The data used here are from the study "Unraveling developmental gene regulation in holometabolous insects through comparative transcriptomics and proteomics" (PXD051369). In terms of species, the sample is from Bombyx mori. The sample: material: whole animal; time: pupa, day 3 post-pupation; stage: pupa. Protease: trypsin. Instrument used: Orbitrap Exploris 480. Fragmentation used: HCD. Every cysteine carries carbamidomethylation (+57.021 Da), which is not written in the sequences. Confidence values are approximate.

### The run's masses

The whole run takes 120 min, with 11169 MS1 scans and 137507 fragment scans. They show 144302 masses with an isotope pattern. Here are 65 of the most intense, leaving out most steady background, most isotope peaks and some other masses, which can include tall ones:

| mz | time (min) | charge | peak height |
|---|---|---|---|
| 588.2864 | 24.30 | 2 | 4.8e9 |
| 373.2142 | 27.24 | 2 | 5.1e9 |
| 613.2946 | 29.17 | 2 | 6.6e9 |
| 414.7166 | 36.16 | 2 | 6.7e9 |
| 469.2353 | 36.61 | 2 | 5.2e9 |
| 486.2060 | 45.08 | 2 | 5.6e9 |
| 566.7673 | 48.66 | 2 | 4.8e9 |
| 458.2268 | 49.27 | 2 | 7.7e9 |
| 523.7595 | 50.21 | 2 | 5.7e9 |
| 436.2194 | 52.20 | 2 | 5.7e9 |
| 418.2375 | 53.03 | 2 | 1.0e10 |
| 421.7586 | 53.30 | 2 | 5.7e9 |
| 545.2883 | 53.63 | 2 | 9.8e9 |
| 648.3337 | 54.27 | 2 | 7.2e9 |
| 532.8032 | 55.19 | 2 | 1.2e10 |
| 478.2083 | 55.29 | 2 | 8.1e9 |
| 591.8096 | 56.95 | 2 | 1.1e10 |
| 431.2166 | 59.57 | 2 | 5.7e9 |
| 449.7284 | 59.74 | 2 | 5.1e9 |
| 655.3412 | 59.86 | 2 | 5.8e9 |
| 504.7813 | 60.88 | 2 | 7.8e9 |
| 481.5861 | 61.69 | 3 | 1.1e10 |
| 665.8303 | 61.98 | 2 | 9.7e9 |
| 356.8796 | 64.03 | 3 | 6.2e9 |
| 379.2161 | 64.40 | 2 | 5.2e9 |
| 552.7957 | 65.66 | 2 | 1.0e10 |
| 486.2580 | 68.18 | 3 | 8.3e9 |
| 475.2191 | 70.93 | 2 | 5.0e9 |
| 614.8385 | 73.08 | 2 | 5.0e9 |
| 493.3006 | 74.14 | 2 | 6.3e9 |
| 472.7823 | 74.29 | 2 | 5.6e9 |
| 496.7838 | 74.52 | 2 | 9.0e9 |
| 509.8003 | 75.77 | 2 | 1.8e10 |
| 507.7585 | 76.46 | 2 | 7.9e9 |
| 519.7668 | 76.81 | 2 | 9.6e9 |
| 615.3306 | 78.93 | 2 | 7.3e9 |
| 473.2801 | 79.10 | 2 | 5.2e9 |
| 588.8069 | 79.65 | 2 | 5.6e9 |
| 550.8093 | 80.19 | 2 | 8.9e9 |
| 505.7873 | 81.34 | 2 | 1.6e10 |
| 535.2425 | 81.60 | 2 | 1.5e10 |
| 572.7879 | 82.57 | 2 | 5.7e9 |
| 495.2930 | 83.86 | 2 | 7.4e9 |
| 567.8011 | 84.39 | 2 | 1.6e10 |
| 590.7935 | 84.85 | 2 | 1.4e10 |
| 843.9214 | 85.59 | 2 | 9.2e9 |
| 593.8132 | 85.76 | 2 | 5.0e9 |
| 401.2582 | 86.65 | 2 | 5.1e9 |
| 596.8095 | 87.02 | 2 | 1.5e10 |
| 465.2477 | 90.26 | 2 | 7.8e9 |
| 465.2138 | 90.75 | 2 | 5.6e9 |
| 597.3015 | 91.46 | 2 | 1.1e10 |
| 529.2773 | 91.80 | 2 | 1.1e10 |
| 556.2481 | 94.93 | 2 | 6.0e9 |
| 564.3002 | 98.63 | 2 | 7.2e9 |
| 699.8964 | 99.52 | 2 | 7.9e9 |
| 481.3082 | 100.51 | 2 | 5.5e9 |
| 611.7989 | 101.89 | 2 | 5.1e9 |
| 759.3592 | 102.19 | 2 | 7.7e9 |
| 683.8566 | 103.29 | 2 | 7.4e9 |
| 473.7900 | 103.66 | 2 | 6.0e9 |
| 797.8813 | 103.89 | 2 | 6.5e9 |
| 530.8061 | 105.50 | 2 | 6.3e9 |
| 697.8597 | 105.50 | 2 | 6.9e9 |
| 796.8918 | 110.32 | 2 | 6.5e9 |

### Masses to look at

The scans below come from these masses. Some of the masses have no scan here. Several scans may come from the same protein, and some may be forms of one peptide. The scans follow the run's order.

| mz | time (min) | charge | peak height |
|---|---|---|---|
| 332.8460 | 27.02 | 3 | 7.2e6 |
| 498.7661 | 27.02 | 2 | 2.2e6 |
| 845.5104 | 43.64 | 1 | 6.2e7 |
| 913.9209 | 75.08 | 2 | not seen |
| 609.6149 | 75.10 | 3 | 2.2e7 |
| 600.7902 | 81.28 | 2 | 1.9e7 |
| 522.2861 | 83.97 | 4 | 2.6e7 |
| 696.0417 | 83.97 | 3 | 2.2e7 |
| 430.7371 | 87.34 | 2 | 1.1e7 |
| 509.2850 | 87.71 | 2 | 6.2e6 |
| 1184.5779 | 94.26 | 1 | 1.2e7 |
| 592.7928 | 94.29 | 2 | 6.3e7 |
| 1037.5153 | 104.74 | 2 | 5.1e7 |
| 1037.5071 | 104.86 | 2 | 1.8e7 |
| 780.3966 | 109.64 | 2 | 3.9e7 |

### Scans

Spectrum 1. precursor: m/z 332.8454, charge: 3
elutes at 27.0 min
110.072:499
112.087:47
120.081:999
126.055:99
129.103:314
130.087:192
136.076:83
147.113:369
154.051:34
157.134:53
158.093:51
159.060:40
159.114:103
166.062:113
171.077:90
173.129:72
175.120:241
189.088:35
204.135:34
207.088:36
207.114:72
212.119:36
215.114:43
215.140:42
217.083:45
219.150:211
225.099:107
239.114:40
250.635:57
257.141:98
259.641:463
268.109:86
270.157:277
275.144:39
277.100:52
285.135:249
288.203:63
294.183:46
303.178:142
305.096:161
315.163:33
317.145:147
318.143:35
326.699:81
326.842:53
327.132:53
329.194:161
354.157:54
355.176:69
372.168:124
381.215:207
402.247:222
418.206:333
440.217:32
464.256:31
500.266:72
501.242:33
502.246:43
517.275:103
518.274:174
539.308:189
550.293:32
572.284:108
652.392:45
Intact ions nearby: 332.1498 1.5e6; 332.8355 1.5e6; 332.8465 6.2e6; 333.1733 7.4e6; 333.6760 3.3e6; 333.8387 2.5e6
Peptide call: QSEIHNLR - 0.99
Source protein: Phospholipase B-like (A0A8R2R9W6)
Peak identities:
110.072 H immonium
112.087 R-NH3 immonium
158.093 y1-NH3
175.120 y1
270.157 y4++
288.203 y2
317.145 a3
326.699 y5++
326.842 precursor-H2O+++
327.132 b3-H2O
402.247 y3
440.217 b4-H2O
539.308 y4
652.392 y5

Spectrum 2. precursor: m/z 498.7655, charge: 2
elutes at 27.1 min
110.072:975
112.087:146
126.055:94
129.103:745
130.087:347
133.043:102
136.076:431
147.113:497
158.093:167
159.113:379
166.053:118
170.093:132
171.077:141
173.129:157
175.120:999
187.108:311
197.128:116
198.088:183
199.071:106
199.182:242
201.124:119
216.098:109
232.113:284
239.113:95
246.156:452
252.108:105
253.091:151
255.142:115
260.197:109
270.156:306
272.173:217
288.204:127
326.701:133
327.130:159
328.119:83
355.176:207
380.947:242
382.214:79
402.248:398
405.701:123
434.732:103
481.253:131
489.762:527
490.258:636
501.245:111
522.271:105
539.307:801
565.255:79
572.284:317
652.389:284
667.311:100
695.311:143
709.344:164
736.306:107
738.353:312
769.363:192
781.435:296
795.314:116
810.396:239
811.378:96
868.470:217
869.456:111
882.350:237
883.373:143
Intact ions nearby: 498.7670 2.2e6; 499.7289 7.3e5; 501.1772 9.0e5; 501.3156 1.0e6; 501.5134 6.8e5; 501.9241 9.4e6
Same neutral mass as scan 1, in a different charge state and at about the same time. Shared peaks include that scan's y1, y2, y3, y4, y4++, y5 and y5++.
Peptide call: QSEIHNLR - 0.99
Source protein: Phospholipase B-like (A0A8R2R9W6)
Peak identities:
110.072 H immonium
112.087 R-NH3 immonium
158.093 y1-NH3
175.120 y1
198.088 b2-H2O
199.071 b2-NH3
216.098 b2
252.108 int HN
270.156 y4++
288.204 y2
326.701 y5++
327.130 b3-H2O
328.119 b3-NH3
382.214 y6-H2O++
402.248 y3
434.732 y7++
489.762 precursor-H2O++
490.258 precursor-NH3++
522.271 y4-NH3
539.307 y4
652.389 y5
781.435 y6
868.470 y7

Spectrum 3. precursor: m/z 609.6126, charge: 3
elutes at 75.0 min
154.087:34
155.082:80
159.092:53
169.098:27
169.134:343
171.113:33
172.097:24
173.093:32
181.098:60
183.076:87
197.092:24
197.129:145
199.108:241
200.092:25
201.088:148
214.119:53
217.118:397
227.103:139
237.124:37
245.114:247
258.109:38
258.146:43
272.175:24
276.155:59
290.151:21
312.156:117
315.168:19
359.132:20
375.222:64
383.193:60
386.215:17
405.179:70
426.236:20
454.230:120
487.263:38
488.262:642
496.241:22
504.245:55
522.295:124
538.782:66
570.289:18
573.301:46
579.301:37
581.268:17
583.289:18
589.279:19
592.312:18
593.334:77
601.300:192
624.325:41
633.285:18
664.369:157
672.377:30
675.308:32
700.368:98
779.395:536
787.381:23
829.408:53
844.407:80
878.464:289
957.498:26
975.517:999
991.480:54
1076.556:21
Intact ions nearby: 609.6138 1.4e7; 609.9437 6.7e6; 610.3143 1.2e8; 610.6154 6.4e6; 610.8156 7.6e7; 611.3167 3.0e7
Peptide call: VNTYGDWFGYHTNPR - 0.90
Source protein: Phospholipase B-like (A0A8R2R9W6)
Peak identities:
159.092 W immonium
197.092 b2-NH3
214.119 b2
272.175 y2
315.168 b3
386.215 y3
487.263 y4
496.241 y8++
589.279 y9++
624.325 y5
675.308 y11++
787.381 y6
844.407 y7
991.480 y8

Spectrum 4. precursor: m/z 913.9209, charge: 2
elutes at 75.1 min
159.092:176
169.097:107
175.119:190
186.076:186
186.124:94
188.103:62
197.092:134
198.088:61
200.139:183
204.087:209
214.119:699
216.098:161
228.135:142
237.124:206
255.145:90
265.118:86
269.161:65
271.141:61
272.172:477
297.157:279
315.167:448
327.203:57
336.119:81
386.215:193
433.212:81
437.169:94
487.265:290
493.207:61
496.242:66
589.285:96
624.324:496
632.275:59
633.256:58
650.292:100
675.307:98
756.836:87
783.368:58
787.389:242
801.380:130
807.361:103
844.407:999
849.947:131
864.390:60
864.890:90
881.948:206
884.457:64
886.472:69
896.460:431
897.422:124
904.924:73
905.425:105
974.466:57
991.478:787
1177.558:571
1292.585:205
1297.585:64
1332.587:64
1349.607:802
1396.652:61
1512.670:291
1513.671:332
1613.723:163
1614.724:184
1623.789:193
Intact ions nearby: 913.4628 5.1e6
Same neutral mass as scan 3, at another charge and at about the same time. Shared peaks include scan 3's y4, y5, y6, y7, y8, y8++, y9++ and y11++.
Peptide call: VNTYGDWFGYHTNPR - 0.99
Source protein: Phospholipase B-like (A0A8R2R9W6)
Peak identities:
159.092 W immonium
175.119 y1
186.124 a2
188.103 int NT-CO
197.092 b2-NH3
198.088 int NT-H2O
214.119 b2
216.098 int NT
237.124 int TY-CO
255.145 y2-NH3
265.118 int TY
272.172 y2
297.157 b3-H2O
315.167 b3
336.119 int YGD
386.215 y3
437.169 int TYGD
487.265 y4
496.242 y8++
589.285 y9++
624.324 y5
632.275 b6-H2O
633.256 b6-NH3
675.307 y11++
756.836 y12++
787.389 y6
807.361 y13++
844.407 y7
864.390 y14++
864.890 y14++ M+1
991.478 y8
1177.558 y9
1292.585 y10
1332.587 y11-NH3
1349.607 y11
1512.670 y12
1513.671 y12 M+1
1613.723 y13
1614.724 y13 M+1

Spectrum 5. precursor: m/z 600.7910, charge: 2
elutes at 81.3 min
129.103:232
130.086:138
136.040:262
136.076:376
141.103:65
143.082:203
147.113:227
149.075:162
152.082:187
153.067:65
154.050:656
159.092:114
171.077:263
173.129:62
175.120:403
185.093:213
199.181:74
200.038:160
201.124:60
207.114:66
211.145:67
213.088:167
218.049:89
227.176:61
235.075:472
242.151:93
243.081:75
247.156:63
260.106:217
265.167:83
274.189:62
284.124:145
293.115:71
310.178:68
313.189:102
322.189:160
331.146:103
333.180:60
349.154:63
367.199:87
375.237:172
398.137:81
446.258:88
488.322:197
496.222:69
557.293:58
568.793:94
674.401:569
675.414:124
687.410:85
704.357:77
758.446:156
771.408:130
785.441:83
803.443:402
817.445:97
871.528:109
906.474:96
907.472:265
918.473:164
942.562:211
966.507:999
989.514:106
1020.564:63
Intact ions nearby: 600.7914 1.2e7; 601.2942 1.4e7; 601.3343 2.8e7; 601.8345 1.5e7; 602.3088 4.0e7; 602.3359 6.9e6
Peptide call: SM(+15.99)YEWLTVR - 0.99
Source protein: Phospholipase B-like (A0A8R2R9W6)
Peak identities:
136.076 Y immonium
159.092 W immonium
171.077 b2-CH4SO
175.120 y1
235.075 b2
274.189 y2
375.237 y3
398.137 b3
488.322 y4
568.793 precursor-CH4SO++
674.401 y5
803.443 y6
966.507 y7
Probable second peptide in the scan: MQALALQLADK, 2+, precursor 601.34. Ions: y1 147.113, b2 260.106, b3 331.146, y3 333.180, y6 687.410, y7 758.446, y8 871.528, y9 942.562

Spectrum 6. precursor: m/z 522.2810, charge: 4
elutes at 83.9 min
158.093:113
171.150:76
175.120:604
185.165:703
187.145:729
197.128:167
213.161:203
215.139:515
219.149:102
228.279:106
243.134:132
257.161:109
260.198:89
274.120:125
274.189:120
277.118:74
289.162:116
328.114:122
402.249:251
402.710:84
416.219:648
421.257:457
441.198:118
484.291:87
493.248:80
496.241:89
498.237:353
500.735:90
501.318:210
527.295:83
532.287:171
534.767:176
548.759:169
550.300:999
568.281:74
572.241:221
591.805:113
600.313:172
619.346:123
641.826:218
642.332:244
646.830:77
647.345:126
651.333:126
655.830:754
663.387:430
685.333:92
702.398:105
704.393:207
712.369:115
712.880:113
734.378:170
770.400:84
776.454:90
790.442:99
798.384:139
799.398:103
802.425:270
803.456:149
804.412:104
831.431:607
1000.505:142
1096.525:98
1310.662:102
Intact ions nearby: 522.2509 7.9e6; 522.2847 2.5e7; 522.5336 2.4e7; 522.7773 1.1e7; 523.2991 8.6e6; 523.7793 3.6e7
Peptide call: TLYEHVRPEGQILEFVR - 0.99
Source protein: Phospholipase B-like (A0A8R2R9W6)
Peak identities:
158.093 y1-NH3
175.120 y1
187.145 a2
197.128 b2-H2O
215.139 b2
243.134 int LE
257.161 y2-NH3
274.189 y2
277.118 int EF
421.257 y3
527.295 y13+++
532.287 y4-H2O
550.300 y4
591.805 b10++
646.830 b11-H2O++
655.830 b11++
663.387 y5
712.369 b12++
790.442 y13++
1310.662 b11

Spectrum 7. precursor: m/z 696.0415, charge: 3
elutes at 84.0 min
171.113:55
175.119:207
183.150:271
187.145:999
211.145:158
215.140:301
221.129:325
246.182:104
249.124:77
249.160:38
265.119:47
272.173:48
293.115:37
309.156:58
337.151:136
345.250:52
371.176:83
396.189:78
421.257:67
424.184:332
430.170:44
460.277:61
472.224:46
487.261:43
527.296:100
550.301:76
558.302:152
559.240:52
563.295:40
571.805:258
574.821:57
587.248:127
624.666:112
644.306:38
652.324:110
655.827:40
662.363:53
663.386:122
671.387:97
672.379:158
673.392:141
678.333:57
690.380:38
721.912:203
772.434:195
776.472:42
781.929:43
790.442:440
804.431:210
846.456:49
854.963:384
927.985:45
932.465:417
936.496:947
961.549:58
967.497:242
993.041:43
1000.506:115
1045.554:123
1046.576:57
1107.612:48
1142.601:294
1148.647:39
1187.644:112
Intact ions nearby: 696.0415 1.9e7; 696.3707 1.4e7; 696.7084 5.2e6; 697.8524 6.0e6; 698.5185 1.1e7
Same neutral mass as scan 6, in a different charge state and at about the same time. Shared peaks include that scan's b2, b11++, y1, y3, y4, y5 and y13++.
Peptide call: TLYEHVRPEGQILEFVR - 0.99
Source protein: Phospholipase B-like (A0A8R2R9W6)
Peak identities:
175.119 y1
187.145 a2
215.140 b2
265.119 int YE-CO
293.115 int YE
421.257 y3
430.170 int YEH
550.301 y4
563.295 b9++
624.666 y15+++
644.306 b5
655.827 b11++
662.363 y16+++
663.386 y5
672.379 y11++
721.912 y12++
776.472 y6
781.929 y13-NH3++
790.442 y13++
846.456 y14-NH3++
854.963 y14++
927.985 y15-NH3++
936.496 y15++
961.549 y8
993.041 y16++
1187.644 y10

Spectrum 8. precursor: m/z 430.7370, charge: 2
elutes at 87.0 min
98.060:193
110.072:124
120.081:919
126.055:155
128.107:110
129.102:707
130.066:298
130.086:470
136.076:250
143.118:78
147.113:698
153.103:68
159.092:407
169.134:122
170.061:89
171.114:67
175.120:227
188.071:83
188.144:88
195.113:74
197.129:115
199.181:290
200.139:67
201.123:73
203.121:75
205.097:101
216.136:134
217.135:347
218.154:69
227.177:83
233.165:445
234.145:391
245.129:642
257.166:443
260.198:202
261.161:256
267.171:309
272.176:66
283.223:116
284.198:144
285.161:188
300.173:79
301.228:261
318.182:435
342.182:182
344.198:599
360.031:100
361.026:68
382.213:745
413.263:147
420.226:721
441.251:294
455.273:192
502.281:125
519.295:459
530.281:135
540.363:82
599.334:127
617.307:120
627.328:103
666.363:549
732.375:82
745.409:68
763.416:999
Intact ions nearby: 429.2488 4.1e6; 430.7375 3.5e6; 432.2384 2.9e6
Peptide call: PPFVWSK - 0.99
Source protein: Phospholipase B-like (A0A8R2R9W6)
Peak identities:
120.081 F immonium
129.102 y1-H2O
130.086 y1-NH3
147.113 y1
159.092 W immonium
195.113 b2
216.136 y2-H2O
217.135 int PF-CO
234.145 y2
245.129 int PF
342.182 b3
344.198 int PFV
382.213 y6++
420.226 y3
441.251 b4
519.295 y4
530.281 int PFVW
599.334 a5
617.307 int PFVWS
627.328 b5
666.363 y5
745.409 y6-H2O
763.416 y6

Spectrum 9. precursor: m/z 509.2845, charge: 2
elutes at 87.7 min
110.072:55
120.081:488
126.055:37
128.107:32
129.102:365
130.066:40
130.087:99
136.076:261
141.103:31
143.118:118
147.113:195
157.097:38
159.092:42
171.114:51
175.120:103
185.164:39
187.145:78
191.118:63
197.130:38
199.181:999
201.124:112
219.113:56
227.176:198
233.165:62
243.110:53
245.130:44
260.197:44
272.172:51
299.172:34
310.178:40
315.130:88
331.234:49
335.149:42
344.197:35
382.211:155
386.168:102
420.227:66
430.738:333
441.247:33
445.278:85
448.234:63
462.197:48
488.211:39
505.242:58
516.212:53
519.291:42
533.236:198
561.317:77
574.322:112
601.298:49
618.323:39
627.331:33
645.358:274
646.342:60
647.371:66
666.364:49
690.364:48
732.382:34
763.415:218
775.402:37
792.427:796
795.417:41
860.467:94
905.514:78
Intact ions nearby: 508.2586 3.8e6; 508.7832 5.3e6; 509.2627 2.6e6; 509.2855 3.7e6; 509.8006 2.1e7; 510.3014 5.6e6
Peptide call: GVPPFVWSK via the M+1 peak - 0.99
Source protein: Phospholipase B-like (A0A8R2R9W6)
Peak identities:
120.081 F immonium
129.102 a2
130.087 y1-NH3
147.113 y1
157.097 b2
159.092 W immonium
344.197 int PFV
382.211 y6++
420.227 y3
430.738 y7++
441.247 int VPPF
519.291 y4
627.331 int PPFVW
666.364 y5
763.415 y6
860.467 y7

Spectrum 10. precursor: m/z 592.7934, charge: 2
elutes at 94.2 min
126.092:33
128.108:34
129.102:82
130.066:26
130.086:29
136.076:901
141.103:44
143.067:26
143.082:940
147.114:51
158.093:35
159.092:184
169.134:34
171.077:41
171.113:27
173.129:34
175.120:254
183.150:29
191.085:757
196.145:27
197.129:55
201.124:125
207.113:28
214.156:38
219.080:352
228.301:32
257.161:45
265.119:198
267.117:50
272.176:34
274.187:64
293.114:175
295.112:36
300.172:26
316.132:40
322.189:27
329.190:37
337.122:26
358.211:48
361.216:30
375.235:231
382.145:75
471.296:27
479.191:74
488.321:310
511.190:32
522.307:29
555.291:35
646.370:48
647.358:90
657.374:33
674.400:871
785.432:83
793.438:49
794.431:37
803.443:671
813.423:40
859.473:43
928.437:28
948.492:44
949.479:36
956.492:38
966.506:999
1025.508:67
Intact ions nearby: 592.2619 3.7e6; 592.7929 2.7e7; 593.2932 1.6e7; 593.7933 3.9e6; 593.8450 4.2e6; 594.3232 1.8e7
Compared with scan 5, the neutral mass is about 16.00 Da lighter. Shared peaks include that scan's y1, y2, y3, y4, y5, y6 and y7. Shifted by that mass: scan 5's b2 to 219.080, b3 to 382.145.
Peptide call: SMYEWLTVR - 0.99
Source protein: Phospholipase B-like (A0A8R2R9W6)
Peak identities:
136.076 Y immonium
158.093 y1-NH3
159.092 W immonium
173.129 int TV-CO
175.120 y1
191.085 a2
201.124 int TV
219.080 b2
257.161 y2-NH3
265.119 int YE-CO
267.117 int MY-CO
272.176 int WL-CO
274.187 y2
293.114 int YE
295.112 int MY
300.172 int WL
316.132 int EW
329.190 y5-NH3++
358.211 y3-NH3
375.235 y3
382.145 b3
471.296 y4-NH3
479.191 int YEW
488.321 y4
511.190 b4
657.374 y5-NH3
674.400 y5
785.432 y6-H2O
803.443 y6
948.492 y7-H2O
949.479 y7-NH3
966.506 y7

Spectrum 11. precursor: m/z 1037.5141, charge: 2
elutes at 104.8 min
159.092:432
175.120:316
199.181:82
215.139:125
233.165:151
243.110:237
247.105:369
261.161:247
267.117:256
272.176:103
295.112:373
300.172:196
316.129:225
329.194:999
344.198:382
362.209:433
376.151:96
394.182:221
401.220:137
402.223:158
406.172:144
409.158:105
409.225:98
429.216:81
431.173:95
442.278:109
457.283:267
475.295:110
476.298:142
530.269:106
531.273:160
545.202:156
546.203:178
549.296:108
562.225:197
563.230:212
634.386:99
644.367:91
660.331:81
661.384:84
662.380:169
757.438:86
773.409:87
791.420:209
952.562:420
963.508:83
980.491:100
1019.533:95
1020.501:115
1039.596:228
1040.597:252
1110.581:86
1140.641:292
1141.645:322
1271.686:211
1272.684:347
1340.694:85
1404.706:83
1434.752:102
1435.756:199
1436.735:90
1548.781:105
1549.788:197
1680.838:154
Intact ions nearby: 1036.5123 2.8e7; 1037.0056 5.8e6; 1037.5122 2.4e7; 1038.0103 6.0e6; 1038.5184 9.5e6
Peptide call: MYVMNYMTSPGSGVLIPGR via the M+1 peak - 0.70 / MYVMN(+0.98)YMTSPGSGVLIPGR - 0.20
Either deamidation, or the instrument picked a heavier isotope.
Source protein: Phospholipase B-like (A0A8R2R9W6)
Peak identities (first sequence):
175.120 y1
267.117 a2
295.112 b2
329.194 y3
394.182 b3
409.158 int MNY
442.278 y4
952.562 y10
1039.596 y11
1040.597 y11 M+1
1140.641 y12
1141.645 y12 M+1
1271.686 y13
1272.684 y13 M+1
1434.752 y14
1435.756 y14 M+1
1548.781 y15
1549.788 y15 M+1

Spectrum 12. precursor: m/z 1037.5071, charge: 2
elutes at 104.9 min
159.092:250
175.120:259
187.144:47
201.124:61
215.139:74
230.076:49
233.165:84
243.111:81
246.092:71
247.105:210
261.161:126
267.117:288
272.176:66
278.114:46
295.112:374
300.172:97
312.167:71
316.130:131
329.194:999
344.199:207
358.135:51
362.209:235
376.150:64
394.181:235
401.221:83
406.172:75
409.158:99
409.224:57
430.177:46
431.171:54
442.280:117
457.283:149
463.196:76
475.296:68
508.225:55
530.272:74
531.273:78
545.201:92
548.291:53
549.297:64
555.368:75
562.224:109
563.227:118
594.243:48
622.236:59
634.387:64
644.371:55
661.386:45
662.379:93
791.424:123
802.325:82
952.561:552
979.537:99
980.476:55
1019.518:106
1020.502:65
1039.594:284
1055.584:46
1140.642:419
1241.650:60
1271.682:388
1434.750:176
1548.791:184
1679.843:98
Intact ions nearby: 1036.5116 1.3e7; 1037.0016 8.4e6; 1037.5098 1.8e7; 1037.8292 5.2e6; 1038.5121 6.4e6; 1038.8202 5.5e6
Peptide call: MYVMNYMTSPGSGVLIPGR via the M+1 peak - 0.99
Source protein: Phospholipase B-like (A0A8R2R9W6)
Peak identities:
175.120 y1
246.092 int MN
267.117 a2
278.114 int NY
295.112 b2
312.167 y3-NH3
329.194 y3
394.181 b3
409.158 int MNY
442.280 y4
508.225 int YVMN
555.368 y5
622.236 b5-NH3
802.325 b6
952.561 y10
1039.594 y11
1140.642 y12
1271.682 y13
1434.750 y14
1548.791 y15
1679.843 y16

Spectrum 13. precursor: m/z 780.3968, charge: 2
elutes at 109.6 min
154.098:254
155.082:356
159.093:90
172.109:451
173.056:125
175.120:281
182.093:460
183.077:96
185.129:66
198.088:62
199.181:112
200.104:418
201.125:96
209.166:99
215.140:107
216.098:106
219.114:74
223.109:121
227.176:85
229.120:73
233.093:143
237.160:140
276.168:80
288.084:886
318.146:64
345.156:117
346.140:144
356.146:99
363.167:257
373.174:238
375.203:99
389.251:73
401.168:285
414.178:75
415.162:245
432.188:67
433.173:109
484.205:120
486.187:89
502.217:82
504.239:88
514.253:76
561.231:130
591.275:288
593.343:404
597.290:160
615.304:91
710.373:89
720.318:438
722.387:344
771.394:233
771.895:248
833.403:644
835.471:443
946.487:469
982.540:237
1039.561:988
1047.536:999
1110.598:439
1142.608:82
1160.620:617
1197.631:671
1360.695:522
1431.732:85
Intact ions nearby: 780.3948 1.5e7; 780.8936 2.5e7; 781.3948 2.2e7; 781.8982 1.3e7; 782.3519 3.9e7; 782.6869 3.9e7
Peptide call: QAYSAGFLEGFLTR - 0.99
Source protein: Phospholipase B-like (A0A8R2R9W6)
Peak identities:
172.109 a2
175.120 y1
182.093 b2-H2O
183.077 b2-NH3
198.088 int SAG-H2O
200.104 b2
215.140 int LT
216.098 int SAG
276.168 y2
345.156 b3-H2O
346.140 b3-NH3
363.167 b3
389.251 y3
432.188 b4-H2O
433.173 b4-NH3
561.231 b6-NH3
593.343 y5
722.387 y6
771.394 precursor-H2O++
771.895 precursor-H2O++ M+1
835.471 y7
982.540 y8
1039.561 y9
1110.598 y10
1197.631 y11
1360.695 y12
1431.732 y13

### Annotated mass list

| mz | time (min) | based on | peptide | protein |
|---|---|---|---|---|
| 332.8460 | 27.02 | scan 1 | QSEIHNLR | Phospholipase B-like (A0A8R2R9W6) |
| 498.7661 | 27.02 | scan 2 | QSEIHNLR | Phospholipase B-like (A0A8R2R9W6) |
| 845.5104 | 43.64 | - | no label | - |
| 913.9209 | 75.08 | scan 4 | VNTYGDWFGYHTNPR | Phospholipase B-like (A0A8R2R9W6) |
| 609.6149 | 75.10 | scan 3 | VNTYGDWFGYHTNPR | Phospholipase B-like (A0A8R2R9W6) |
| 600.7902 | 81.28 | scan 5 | SM(+15.99)YEWLTVR | Phospholipase B-like (A0A8R2R9W6) |
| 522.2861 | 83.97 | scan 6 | TLYEHVRPEGQILEFVR | Phospholipase B-like (A0A8R2R9W6) |
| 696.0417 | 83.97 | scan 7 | TLYEHVRPEGQILEFVR | Phospholipase B-like (A0A8R2R9W6) |
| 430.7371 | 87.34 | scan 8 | PPFVWSK | Phospholipase B-like (A0A8R2R9W6) |
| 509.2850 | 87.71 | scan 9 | GVPPFVWSK via the M+1 peak | Phospholipase B-like (A0A8R2R9W6) |
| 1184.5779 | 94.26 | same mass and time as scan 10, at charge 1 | SMYEWLTVR | Phospholipase B-like (A0A8R2R9W6) |
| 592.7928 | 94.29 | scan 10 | SMYEWLTVR | Phospholipase B-like (A0A8R2R9W6) |
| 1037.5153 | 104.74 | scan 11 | MYVMNYMTSPGSGVLIPGR via the M+1 peak (uncertain) | Phospholipase B-like (A0A8R2R9W6) |
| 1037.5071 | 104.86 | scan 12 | MYVMNYMTSPGSGVLIPGR via the M+1 peak | Phospholipase B-like (A0A8R2R9W6) |
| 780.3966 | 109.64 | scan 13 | QAYSAGFLEGFLTR | Phospholipase B-like (A0A8R2R9W6) |

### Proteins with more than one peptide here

- Scans 1, 2, 3, 4, 5, 6, 7, 8, 9, 10, 11, 12 and 13: 8 peptides of Phospholipase B-like (A0A8R2R9W6). These scans cover residues 80-93, 165-173, 239-257, 294-310, 410-424, 432-439 and 525-533 of its 561 residues.